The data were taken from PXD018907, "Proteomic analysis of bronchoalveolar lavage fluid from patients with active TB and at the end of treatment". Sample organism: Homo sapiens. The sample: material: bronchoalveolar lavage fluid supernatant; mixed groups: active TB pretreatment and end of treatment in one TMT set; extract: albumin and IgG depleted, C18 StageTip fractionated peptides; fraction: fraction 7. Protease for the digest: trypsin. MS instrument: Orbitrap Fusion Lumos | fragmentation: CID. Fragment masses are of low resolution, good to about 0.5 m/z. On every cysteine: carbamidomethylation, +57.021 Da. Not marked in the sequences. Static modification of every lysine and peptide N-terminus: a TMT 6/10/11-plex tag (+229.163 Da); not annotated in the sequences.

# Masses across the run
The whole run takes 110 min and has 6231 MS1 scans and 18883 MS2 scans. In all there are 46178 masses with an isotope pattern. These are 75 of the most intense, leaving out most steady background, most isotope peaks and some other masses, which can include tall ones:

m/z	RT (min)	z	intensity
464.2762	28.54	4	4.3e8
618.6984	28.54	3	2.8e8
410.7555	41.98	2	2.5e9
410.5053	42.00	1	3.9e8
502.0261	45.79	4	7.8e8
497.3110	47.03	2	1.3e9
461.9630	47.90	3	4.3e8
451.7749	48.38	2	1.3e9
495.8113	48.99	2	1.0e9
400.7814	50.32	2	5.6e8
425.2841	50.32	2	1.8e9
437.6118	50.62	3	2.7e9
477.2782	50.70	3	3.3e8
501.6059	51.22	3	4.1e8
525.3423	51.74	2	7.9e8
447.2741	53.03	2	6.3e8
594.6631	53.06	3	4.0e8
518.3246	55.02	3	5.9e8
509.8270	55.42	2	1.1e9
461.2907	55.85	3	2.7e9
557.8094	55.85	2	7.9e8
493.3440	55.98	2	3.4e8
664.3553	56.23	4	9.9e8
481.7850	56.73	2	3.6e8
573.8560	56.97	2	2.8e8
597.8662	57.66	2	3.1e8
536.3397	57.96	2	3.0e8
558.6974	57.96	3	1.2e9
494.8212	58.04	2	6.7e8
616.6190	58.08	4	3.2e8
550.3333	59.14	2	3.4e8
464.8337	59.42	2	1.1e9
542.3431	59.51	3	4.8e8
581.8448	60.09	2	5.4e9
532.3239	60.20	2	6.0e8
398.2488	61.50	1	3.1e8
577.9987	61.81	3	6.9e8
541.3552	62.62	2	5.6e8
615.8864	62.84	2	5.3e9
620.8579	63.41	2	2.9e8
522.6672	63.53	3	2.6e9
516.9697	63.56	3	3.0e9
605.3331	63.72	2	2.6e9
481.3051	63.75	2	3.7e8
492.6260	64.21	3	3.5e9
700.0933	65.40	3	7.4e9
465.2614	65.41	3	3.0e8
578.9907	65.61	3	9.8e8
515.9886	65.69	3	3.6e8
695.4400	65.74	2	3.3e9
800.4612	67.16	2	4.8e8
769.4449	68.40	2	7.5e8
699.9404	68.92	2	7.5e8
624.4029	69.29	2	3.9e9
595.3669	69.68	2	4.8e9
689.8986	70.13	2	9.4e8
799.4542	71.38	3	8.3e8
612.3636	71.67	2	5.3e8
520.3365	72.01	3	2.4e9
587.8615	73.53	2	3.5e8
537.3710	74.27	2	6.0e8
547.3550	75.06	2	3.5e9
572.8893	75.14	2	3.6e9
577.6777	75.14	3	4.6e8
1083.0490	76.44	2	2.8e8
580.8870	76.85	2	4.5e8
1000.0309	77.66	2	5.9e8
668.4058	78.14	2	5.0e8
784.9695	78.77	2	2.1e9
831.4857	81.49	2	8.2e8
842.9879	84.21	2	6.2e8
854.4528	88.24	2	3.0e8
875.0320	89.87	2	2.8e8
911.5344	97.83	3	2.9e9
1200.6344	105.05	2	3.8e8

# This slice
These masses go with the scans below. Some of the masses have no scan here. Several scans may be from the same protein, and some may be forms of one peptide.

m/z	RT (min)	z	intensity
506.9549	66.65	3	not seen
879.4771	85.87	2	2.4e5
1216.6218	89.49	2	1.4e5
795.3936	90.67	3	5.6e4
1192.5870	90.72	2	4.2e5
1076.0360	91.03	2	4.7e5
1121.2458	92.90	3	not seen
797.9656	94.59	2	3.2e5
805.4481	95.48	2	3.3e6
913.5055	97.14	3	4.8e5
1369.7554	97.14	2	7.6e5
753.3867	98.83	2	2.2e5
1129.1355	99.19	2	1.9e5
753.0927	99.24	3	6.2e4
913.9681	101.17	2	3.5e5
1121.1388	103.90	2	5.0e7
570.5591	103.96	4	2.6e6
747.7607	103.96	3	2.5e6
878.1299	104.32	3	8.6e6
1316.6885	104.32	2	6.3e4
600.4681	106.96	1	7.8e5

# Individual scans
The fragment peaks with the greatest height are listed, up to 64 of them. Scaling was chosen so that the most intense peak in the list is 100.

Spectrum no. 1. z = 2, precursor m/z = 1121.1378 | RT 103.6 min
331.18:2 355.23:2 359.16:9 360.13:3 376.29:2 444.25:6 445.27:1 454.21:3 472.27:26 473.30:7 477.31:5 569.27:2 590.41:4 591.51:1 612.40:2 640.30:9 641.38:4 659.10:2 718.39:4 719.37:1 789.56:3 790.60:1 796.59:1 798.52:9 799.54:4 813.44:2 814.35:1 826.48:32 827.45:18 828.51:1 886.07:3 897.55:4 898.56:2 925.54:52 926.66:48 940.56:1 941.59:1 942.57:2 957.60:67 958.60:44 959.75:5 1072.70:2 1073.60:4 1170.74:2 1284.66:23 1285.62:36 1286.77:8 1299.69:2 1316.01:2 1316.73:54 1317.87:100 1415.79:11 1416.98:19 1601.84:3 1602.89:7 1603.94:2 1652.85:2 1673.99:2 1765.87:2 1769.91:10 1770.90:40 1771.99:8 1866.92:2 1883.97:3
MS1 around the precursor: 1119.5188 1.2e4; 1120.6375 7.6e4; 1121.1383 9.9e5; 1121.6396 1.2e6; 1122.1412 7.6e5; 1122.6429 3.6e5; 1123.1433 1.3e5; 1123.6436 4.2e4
What each peak is: 331.18 = a1; 359.16 = b1; 360.13 = b1 13C; 376.29 = y1; 444.25 = a2; 454.21 = b2-H2O; 472.27 = b2; 473.30 = b2 13C; 477.31 = y2; 590.41 = y3; 591.51 = y3 13C; 640.30 = b4; 641.38 = b4 13C; 718.39 = y4; 719.37 = y4 13C; 789.56 = y5; 790.60 = y5 13C; 798.52 = a5; 826.48 = b5; 827.45 = b5 13C; 897.55 = a6; 925.54 = b6; 957.60 = y7; 958.60 = y7 13C; 1284.66 = b9; 1316.73 = y10; 1415.79 = y11; 1601.84 = y12; 1769.91 = y14
Peptide: EIPAWVPFDPAAQITK
Match confidence: 99%

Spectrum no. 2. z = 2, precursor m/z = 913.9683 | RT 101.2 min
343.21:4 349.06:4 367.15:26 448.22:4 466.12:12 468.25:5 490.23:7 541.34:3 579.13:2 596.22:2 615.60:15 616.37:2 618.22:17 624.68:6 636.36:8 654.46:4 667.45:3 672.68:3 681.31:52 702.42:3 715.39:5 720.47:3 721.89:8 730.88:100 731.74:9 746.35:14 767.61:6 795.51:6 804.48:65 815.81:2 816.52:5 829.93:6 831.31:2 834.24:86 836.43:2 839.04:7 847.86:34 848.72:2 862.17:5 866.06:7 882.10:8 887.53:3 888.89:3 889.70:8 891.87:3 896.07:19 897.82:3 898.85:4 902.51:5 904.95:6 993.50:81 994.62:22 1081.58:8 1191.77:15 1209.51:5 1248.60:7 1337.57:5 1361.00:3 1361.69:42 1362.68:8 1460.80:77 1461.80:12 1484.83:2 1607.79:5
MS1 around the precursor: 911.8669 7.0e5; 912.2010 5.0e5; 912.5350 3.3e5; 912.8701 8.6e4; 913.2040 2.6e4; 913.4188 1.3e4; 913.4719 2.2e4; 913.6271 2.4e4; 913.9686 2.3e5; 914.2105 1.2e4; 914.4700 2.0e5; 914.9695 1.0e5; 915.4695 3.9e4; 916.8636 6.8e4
What each peak is: 343.21 = b1; 349.06 = y3-H2O; 367.15 = y3; 448.22 = y4-H2O; 466.12 = y4; 490.23 = b2; 579.13 = y5; 618.22 = b3 or y6-H2O; 636.36 = y6; 720.47 = y7-NH3; 746.35 = b4; 834.24 = y8; 904.95 = prec-H2O++; 993.50 = b6; 1081.58 = y10; 1191.77 = b8; 1209.51 = y11; 1248.60 = b9; 1337.57 = y12; 1361.69 = b10; 1362.68 = b10 13C; 1460.80 = b11; 1461.80 = b11 13C; 1484.83 = y13; 1607.79 = b12
Peptide: LFQQSCPTGLVFSN
Match confidence: 99%

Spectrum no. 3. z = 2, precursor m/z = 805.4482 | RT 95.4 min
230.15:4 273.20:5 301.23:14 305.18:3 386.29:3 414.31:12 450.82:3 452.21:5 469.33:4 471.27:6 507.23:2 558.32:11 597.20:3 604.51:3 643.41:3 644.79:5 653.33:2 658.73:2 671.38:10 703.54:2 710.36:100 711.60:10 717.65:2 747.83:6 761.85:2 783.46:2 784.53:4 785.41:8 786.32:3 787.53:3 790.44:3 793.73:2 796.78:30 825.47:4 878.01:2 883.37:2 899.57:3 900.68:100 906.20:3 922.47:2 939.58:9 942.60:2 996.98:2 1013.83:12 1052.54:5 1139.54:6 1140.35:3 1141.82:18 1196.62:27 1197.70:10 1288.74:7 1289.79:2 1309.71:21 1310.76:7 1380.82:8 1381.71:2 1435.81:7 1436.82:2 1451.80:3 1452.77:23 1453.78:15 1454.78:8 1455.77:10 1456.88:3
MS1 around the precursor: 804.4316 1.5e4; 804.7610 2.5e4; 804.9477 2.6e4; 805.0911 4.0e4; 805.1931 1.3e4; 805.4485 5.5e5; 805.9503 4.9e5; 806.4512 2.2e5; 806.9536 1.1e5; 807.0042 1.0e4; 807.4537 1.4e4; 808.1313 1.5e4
What each peak is: 273.20 = a1; 301.23 = b1; 305.18 = y2-NH3; 386.29 = a2; 414.31 = b2; 452.21 = y3-NH3; 469.33 = y3; 471.27 = b3; 558.32 = b4; 597.20 = y4; 643.41 = a5; 653.33 = b5-H2O; 671.38 = b5; 710.36 = y5; 785.41 = b6; 786.32 = b6 13C; 796.78 = prec-H2O++; 825.47 = y6; 883.37 = b7-NH3; 900.68 = b7; 922.47 = y7-NH3; 939.58 = y7; 1013.83 = b8; 1052.54 = y8; 1139.54 = y9; 1140.35 = y9 13C; 1141.82 = b9; 1196.62 = y10; 1197.70 = y10 13C; 1288.74 = b10; 1289.79 = b10 13C; 1309.71 = y11; 1310.76 = y11 13C; 1435.81 = b11; 1436.82 = b11 13C
Peptide: ALGSLNDLQFFR
Match confidence: 99%

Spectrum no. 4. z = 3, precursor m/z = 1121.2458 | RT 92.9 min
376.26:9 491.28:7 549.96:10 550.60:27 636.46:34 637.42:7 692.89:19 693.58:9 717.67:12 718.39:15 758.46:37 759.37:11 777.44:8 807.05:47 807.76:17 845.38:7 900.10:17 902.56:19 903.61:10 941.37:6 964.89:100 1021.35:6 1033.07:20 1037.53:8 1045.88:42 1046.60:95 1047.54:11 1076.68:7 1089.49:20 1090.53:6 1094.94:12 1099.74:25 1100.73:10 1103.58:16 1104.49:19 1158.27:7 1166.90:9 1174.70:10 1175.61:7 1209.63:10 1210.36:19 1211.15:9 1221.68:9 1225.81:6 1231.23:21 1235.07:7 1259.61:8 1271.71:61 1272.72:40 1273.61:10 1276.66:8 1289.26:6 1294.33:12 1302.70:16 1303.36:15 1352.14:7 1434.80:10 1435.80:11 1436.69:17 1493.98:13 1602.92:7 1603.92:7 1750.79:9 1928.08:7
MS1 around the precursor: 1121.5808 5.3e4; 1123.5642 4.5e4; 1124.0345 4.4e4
What each peak is: 376.26 = y1; 491.28 = y2; 550.60 = b5++; 636.46 = y11++; 692.89 = b8++; 717.67 = y12++; 758.46 = y5; 759.37 = y5 13C; 807.05 = b10++; 845.38 = y6; 900.10 = b11++; 902.56 = y7; 903.61 = y7 13C; 964.89 = b12++; 1045.88 = b13++; 1094.94 = b14++ or y18-H2O++; 1099.74 = b5; 1100.73 = b5 13C; 1103.58 = y18++; 1166.90 = b16++; 1174.70 = y10; 1175.61 = y10 13C; 1221.68 = b17-H2O++; 1259.61 = b18++; 1271.71 = y11; 1272.72 = y11 13C; 1302.70 = b19++; 1434.80 = y12; 1436.69 = b22++; 1493.98 = b23++; 1928.08 = b12
Peptide: KYSFDGLDLDWEYPGSQGSPAVDK
Match confidence: 99%

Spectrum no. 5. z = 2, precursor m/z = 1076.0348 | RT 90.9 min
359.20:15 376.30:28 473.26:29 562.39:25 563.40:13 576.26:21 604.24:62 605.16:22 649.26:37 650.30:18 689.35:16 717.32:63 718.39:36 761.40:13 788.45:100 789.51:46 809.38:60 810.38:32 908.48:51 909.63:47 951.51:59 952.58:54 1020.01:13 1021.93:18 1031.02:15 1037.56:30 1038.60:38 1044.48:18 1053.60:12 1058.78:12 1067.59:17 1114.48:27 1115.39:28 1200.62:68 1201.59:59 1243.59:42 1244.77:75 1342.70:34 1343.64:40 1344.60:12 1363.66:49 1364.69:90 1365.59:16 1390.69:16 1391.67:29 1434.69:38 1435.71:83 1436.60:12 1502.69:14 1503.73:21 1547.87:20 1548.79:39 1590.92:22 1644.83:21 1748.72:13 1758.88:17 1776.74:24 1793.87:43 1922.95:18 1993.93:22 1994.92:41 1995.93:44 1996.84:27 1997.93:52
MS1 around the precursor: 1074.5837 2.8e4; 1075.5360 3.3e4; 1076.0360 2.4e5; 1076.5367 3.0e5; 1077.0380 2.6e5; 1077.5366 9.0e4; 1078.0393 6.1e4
What each peak is: 359.20 = b1; 376.30 = y1; 473.26 = b3; 562.39 = y2; 576.26 = a4; 604.24 = b4; 605.16 = b4 13C; 649.26 = y3; 650.30 = y3 13C; 689.35 = a5; 717.32 = b5; 718.39 = b5 13C; 788.45 = b6; 789.51 = b6 13C; 809.38 = y4; 810.38 = y4 13C; 908.48 = y5; 951.51 = b7; 1037.56 = y6; 1114.48 = b8; 1200.62 = y7; 1201.59 = y7 13C; 1243.59 = b9; 1342.70 = b10; 1363.66 = y8; 1434.69 = y9; 1502.69 = b11; 1547.87 = y10
Peptide: EGGMLAYYEVCSWK
Match confidence: 99%

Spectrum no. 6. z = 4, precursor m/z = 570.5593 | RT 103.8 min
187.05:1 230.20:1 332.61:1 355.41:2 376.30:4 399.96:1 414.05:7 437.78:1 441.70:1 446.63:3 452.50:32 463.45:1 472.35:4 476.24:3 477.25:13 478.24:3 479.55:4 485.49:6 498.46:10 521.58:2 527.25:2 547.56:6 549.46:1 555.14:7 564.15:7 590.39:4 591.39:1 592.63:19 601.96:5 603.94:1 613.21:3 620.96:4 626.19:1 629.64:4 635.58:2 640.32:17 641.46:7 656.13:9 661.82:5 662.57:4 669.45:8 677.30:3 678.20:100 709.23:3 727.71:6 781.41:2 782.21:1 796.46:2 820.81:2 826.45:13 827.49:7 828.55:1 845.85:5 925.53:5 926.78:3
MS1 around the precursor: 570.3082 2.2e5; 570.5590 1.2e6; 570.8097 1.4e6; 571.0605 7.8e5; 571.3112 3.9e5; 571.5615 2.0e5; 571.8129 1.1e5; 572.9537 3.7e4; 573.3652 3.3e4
What each peak is: -
Peptide: no peptide assigned

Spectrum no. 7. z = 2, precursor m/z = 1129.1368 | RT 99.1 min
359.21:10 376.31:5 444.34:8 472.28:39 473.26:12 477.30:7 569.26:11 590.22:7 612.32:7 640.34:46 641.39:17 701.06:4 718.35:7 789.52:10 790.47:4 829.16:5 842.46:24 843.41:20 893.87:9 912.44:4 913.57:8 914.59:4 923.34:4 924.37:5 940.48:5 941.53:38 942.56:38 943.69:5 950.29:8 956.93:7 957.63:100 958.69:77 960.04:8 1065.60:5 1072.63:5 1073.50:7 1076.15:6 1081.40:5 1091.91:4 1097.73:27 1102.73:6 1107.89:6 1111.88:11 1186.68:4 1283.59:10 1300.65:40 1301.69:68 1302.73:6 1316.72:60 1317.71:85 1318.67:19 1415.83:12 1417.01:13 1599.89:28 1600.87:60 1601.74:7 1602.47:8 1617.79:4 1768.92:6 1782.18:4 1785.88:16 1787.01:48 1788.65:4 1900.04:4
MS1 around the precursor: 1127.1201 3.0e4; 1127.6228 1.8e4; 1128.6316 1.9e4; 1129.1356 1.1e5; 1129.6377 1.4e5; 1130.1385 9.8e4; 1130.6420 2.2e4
Relative to scan 1, this peptide measures about 16.00 Da heavier. The peaks in common include scan 1's b4, y1, y2, y4, y5, y7, y10 and y11. Shifted by that mass: that scan's b5 to 842.46, b6 to 941.53, b9 to 1300.65, y12 to 1617.79, y14 to 1785.88.
What each peak is: 359.21 = b1; 376.31 = y1; 444.34 = a2; 472.28 = b2; 473.26 = b2 13C; 477.30 = y2; 569.26 = b3; 612.32 = a4; 640.34 = b4; 641.39 = b4 13C; 718.35 = y4; 789.52 = y5; 790.47 = y5 13C; 842.46 = b5; 893.87 = y14++; 913.57 = a6; 940.48 = y7-NH3; 941.53 = b6; 950.29 = y15++; 957.63 = y7; 958.69 = y7 13C; 1072.63 = y8; 1283.59 = b9-NH3; 1300.65 = b9; 1316.72 = y10; 1415.83 = y11; 1417.01 = y11 13C; 1599.89 = y12-H2O; 1600.87 = y12-NH3; 1601.74 = y12-NH3 13C; 1617.79 = y12; 1768.92 = y14-NH3; 1785.88 = y14
Peptide: EIPAW(ox)VPFDPAAQITK
Match confidence: 90%

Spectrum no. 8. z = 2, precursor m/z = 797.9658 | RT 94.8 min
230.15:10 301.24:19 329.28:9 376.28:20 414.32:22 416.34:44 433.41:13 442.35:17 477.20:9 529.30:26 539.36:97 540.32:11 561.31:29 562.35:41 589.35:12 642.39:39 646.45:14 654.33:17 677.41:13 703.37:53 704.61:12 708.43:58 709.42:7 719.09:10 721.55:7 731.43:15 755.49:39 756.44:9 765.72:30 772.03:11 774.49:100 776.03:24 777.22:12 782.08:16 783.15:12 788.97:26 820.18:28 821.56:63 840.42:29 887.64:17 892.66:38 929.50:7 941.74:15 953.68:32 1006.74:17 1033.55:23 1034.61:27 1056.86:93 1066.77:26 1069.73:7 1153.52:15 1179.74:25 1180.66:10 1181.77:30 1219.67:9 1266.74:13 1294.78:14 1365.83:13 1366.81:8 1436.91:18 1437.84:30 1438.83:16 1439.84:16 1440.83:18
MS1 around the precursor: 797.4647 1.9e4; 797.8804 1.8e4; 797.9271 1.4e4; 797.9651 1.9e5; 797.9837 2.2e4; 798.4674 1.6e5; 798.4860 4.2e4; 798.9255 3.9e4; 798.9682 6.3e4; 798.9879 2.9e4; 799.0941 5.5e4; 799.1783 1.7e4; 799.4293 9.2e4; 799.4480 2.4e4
What each peak is: 301.24 = b1; 376.28 = y1; 416.34 = b2; 477.20 = y5++; 529.30 = b3; 539.36 = y2; 540.32 = y2 13C; 642.39 = b4; 654.33 = y3; 755.49 = b5; 756.44 = b5 13C; 788.97 = prec-H2O++; 840.42 = y4; 941.74 = b6; 953.68 = y5; 1066.77 = y6; 1179.74 = y7; 1180.66 = y7 13C; 1219.67 = b8; 1294.78 = y8
Peptide: ADIILWDYK
Match confidence: 99%

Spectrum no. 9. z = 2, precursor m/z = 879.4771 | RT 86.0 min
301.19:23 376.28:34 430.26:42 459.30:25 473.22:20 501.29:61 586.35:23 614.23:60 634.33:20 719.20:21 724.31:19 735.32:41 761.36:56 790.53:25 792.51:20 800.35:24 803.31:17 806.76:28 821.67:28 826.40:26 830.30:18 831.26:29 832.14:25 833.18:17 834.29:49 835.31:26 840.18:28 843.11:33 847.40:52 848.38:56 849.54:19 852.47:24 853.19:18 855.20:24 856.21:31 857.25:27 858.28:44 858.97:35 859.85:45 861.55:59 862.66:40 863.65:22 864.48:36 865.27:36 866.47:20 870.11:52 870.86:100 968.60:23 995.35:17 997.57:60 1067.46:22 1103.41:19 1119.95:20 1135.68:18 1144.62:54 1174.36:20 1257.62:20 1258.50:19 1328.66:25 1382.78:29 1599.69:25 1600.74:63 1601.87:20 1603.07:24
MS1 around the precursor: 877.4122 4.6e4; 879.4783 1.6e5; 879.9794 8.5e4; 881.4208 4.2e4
What each peak is: 301.19 = b1; 376.28 = y1; 430.26 = b2; 473.22 = a3; 501.29 = b3; 586.35 = a4; 614.23 = b4; 634.33 = y4; 735.32 = y5; 761.36 = b5; 870.86 = prec-H2O++; 997.57 = y7; 1144.62 = y8; 1257.62 = y9; 1258.50 = y9 13C; 1328.66 = y10; 1382.78 = b11
Peptide: AEALFDFTGNSK
Match confidence: 99%

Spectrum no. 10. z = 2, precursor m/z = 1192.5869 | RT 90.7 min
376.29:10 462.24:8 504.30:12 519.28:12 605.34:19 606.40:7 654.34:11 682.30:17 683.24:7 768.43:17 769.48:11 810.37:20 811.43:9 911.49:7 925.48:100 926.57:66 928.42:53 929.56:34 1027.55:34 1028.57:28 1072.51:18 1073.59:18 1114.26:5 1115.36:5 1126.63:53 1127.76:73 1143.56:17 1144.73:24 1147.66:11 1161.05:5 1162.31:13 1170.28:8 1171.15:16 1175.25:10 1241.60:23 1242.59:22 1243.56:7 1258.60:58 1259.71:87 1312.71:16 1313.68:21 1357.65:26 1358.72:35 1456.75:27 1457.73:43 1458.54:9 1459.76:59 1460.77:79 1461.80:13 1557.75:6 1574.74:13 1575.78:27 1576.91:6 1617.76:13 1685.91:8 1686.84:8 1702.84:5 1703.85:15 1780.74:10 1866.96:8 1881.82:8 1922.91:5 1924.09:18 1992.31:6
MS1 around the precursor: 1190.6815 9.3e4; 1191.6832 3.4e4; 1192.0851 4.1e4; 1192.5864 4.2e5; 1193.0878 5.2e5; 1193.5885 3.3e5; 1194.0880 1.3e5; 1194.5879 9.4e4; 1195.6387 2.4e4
What each peak is: 376.29 = y1; 462.24 = b2; 504.30 = y2; 519.28 = b3; 605.34 = y3; 606.40 = y3 13C; 654.34 = a4; 682.30 = b4; 683.24 = b4 13C; 768.43 = y4; 810.37 = b5; 811.43 = b5 13C; 911.49 = y5-NH3; 925.48 = b6; 926.57 = b6 13C; 928.42 = y5; 929.56 = y5 13C; 1027.55 = y6; 1028.57 = y6 13C; 1072.51 = b7; 1126.63 = y7; 1143.56 = b8; 1241.60 = y8; 1242.59 = y8 13C; 1258.60 = b9; 1312.71 = y9; 1357.65 = b10; 1456.75 = b11; 1459.76 = y10; 1557.75 = y11-NH3; 1574.74 = y11; 1685.91 = y12-NH3; 1686.84 = y12-NH3 13C; 1702.84 = y12; 1922.91 = y14
Peptide: TMGYQDFADVVCYTQK
Match confidence: 99%

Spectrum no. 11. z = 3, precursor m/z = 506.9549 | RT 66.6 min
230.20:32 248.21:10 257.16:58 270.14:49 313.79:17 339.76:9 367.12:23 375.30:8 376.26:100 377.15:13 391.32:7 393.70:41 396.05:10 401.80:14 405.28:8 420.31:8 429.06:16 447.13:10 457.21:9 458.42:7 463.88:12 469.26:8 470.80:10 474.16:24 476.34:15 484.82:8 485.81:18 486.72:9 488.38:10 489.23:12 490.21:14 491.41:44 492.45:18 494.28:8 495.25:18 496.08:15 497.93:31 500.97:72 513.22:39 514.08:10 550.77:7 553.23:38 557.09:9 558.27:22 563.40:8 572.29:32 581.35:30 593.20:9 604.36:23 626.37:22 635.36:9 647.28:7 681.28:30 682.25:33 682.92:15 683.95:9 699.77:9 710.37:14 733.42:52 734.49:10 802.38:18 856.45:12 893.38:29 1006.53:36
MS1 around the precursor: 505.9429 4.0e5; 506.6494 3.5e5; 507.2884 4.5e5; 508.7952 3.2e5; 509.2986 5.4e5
What each peak is: 257.16 = y2++; 313.79 = y3++; 367.12 = b4++; 376.26 = y1; 393.70 = y4++; 447.13 = b5++; 491.41 = b2; 492.45 = b2 13C; 500.97 = prec-H2O+++; 513.22 = y2; 514.08 = y2 13C; 572.29 = b7++ or y7++; 604.36 = b3; 626.37 = y3; 733.42 = b4; 734.49 = b4 13C; 893.38 = b5; 1006.53 = b6
Peptide: FNLECLHK
Match confidence: 99%

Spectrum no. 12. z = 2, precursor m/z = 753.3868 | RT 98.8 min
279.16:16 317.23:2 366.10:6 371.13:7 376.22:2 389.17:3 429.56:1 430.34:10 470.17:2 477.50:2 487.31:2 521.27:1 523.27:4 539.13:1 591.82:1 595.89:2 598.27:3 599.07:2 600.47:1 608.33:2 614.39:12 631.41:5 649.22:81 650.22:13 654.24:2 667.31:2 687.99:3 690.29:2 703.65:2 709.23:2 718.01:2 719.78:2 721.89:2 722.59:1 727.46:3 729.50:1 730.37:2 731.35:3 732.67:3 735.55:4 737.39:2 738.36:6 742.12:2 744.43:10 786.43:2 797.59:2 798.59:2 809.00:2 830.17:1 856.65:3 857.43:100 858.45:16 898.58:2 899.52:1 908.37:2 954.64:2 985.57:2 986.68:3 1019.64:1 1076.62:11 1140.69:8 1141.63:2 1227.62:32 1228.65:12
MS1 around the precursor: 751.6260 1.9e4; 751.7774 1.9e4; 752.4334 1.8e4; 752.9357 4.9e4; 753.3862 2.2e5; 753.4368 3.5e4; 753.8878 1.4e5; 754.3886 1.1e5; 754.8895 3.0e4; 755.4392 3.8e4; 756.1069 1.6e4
What each peak is: 279.16 = y2; 317.23 = b1; 366.10 = y3; 430.34 = b2; 598.27 = b4; 631.41 = y5-H2O; 649.22 = y5; 650.22 = y5 13C; 744.43 = prec-H2O++; 857.43 = b6; 858.45 = b6 13C; 1076.62 = y9; 1140.69 = b8; 1141.63 = b8 13C; 1227.62 = b9; 1228.65 = b9 13C
Peptide: SIPACVPWSPY
Match confidence: 99%

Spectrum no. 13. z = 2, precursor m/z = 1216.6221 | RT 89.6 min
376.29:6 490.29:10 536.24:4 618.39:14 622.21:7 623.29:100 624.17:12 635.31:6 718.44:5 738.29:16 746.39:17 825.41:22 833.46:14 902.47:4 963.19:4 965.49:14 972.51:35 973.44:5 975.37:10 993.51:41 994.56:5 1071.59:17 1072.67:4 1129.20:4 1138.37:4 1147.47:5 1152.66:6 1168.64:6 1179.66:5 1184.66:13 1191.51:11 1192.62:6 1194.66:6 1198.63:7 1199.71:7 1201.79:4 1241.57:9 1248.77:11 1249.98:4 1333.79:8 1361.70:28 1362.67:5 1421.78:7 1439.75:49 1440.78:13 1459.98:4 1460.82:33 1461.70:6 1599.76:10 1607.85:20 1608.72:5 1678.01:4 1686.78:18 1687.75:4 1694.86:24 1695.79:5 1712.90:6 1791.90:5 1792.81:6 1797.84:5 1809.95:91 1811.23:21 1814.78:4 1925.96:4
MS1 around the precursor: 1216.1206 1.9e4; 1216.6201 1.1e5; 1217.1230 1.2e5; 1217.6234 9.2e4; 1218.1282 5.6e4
Compared with scan 2, the neutral mass is about 605.31 Da heavier. Recurring here: that scan's b2, b4, b6, b8, b9, b10, b11 and b12. Moved by the same mass: scan 2's y3 to 972.51 (y6 here), y4 to 1071.59 (y7 here), y5 to 1184.66 (y8 here), y6 to 1241.57 (y9 here), y8 to 1439.75 (y11 here).
What each peak is: 376.29 = y1; 490.29 = b2; 536.24 = y2; 618.39 = b3; 623.29 = y3; 624.17 = y3 13C; 718.44 = a4; 738.29 = y4; 746.39 = b4; 825.41 = y5; 833.46 = b5; 965.49 = a6; 972.51 = y6; 973.44 = y6 13C; 975.37 = b6-H2O; 993.51 = b6; 994.56 = b6 13C; 1071.59 = y7; 1184.66 = y8; 1191.51 = b8; 1192.62 = b8 13C; 1241.57 = y9; 1248.77 = b9; 1333.79 = a10; 1361.70 = b10; 1362.67 = b10 13C; 1421.78 = y11-H2O; 1439.75 = y11; 1440.78 = y11 13C; 1460.82 = b11; 1461.70 = b11 13C; 1599.76 = y12; 1607.85 = b12; 1608.72 = b12 13C; 1686.78 = y13; 1687.75 = y13 13C; 1694.86 = b13; 1695.79 = b13 13C; 1791.90 = b14-H2O; 1797.84 = y14-NH3; 1809.95 = b14; 1814.78 = y14; 1925.96 = y15-NH3
Peptide: LFQQSCPTGLVFSN(deam)SCK
Match confidence: 99%

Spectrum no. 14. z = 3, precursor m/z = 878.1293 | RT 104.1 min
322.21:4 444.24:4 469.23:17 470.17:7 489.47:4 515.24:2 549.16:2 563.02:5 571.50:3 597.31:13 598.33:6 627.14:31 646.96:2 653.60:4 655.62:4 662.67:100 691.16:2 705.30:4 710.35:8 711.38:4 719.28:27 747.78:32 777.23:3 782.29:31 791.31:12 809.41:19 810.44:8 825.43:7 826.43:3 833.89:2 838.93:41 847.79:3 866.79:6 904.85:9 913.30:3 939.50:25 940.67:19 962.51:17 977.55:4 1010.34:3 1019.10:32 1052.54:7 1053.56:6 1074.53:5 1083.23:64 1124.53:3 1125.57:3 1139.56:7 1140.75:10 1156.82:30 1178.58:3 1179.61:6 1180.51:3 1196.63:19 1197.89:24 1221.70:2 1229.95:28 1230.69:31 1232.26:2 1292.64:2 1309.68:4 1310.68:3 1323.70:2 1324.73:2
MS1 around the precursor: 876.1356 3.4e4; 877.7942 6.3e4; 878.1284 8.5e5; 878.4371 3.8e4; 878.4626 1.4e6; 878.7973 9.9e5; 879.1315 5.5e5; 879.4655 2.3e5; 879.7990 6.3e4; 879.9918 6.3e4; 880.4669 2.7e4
Against scan 3, the neutral mass is about 1022.48 Da heavier. Shared peaks include scan 3's y3, y4, y6, y7, y8, y9, y10 and y11. Moved by the same mass: scan 3's b1 to 1323.70 (b10 here).
What each peak is: 322.21 = y2; 469.23 = y3; 470.17 = y3 13C; 597.31 = y4; 598.33 = y4 13C; 627.14 = b9++; 662.67 = b10++; 719.28 = b11++; 747.78 = b12++; 791.31 = b13++ or b5-H2O; 809.41 = b5; 810.44 = b5 13C; 825.43 = y6; 826.43 = y6 13C; 838.93 = b14-H2O++ or b14-NH3++; 904.85 = b15++; 939.50 = y7; 940.67 = y7 13C; 977.55 = b7; 1052.54 = y8; 1053.56 = y8 13C; 1124.53 = b8; 1139.56 = y9; 1178.58 = y10-H2O; 1179.61 = y10-NH3; 1180.51 = y10-NH3 13C; 1196.63 = y10; 1229.95 = b20++; 1309.68 = y11; 1310.68 = y11 13C; 1323.70 = b10
Peptide: HVEDVPAFQALGSLNDLQFFR
Match confidence: 99%

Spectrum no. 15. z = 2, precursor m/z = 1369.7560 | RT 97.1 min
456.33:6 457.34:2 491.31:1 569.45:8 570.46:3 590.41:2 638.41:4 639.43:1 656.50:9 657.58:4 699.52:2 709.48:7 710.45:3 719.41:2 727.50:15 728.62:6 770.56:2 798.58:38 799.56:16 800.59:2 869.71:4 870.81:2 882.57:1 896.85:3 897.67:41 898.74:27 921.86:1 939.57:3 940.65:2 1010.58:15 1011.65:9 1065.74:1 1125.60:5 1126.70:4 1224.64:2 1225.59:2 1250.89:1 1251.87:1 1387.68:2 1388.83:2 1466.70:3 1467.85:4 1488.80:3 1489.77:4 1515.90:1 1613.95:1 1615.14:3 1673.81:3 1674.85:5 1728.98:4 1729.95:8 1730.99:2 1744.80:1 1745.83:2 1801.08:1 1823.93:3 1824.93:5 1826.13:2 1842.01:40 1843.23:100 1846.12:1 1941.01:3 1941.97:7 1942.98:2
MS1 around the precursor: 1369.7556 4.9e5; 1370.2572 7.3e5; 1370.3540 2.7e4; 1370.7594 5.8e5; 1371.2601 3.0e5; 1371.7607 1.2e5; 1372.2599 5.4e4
What each peak is: 456.33 = b2; 457.34 = b2 13C; 491.31 = y2; 569.45 = b3; 570.46 = b3 13C; 590.41 = y3; 638.41 = b4-H2O; 639.43 = b4-H2O 13C; 656.50 = b4; 657.58 = b4 13C; 699.52 = a5; 709.48 = b5-H2O; 710.45 = b5-H2O 13C; 719.41 = y4; 727.50 = b5; 728.62 = b5 13C; 798.58 = b6; 799.56 = b6 13C; 869.71 = a7; 882.57 = y5; 897.67 = b7; 898.74 = b7 13C; 939.57 = y6; 940.65 = y6 13C; 1010.58 = y7; 1011.65 = y7 13C; 1065.74 = b9; 1125.60 = y8; 1126.70 = y8 13C; 1224.64 = y9; 1225.59 = y9 13C; 1250.89 = b11; 1387.68 = y10; 1488.80 = y11; 1613.95 = b14; 1673.81 = y13; 1728.98 = b15; 1823.93 = y15-H2O; 1824.93 = y15-NH3; 1842.01 = y15; 1941.01 = y16
Peptide: LLLSAAVPAGQTYVDAGYEVDK
Match confidence: 99%

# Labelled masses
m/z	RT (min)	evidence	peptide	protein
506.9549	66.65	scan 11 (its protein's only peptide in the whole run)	FNLECLHK	INMT (rests on one peptide)
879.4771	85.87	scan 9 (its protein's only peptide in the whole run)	AEALFDFTGNSK	NCF4 (rests on one peptide)
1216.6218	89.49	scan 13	LFQQSCPTGLVFSN(deam)SCK	CHIT1
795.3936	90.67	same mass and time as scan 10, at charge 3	TMGYQDFADVVCYTQK	CFI
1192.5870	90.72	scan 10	TMGYQDFADVVCYTQK	CFI
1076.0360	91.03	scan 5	EGGMLAYYEVCSWK	CHIT1
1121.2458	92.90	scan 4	KYSFDGLDLDWEYPGSQGSPAVDK	CHIT1
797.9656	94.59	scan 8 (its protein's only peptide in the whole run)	ADIILWDYK	CFAP52 (rests on one peptide)
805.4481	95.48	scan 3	ALGSLNDLQFFR	AZGP1
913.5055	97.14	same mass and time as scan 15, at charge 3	LLLSAAVPAGQTYVDAGYEVDK	CHIT1
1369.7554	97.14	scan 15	LLLSAAVPAGQTYVDAGYEVDK	CHIT1
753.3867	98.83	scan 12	SIPACVPWSPY	CFI
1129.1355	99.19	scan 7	EIPAW(ox)VPFDPAAQITK	AZGP1
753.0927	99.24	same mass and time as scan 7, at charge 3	EIPAW(ox)VPFDPAAQITK	AZGP1
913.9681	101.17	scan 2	LFQQSCPTGLVFSN	CHIT1
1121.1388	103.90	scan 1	EIPAWVPFDPAAQITK	AZGP1
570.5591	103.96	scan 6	not assigned	-
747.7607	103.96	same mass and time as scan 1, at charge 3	EIPAWVPFDPAAQITK	AZGP1
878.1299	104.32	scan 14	HVEDVPAFQALGSLNDLQFFR	AZGP1
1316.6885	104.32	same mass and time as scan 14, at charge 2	HVEDVPAFQALGSLNDLQFFR	AZGP1
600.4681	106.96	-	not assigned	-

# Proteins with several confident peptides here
- Scans 1, 3, 7 and 14: 3 peptides of Zinc-alpha-2-glycoprotein (AZGP1, P25311). These scans cover residues 40-60 and 150-165 of its 298 residues.
- Scans 2, 4, 5, 13 and 15: 5 peptides of Chitotriosidase-1 (CHIT1, Q13231). These scans cover residues 129-152, 178-199, 297-310 and 445-461 of its 466 residues.
- Scans 10 and 12: 2 peptides of Complement factor I (CFI, P05156). These scans cover residues 203-218 and 449-459 of its 583 residues.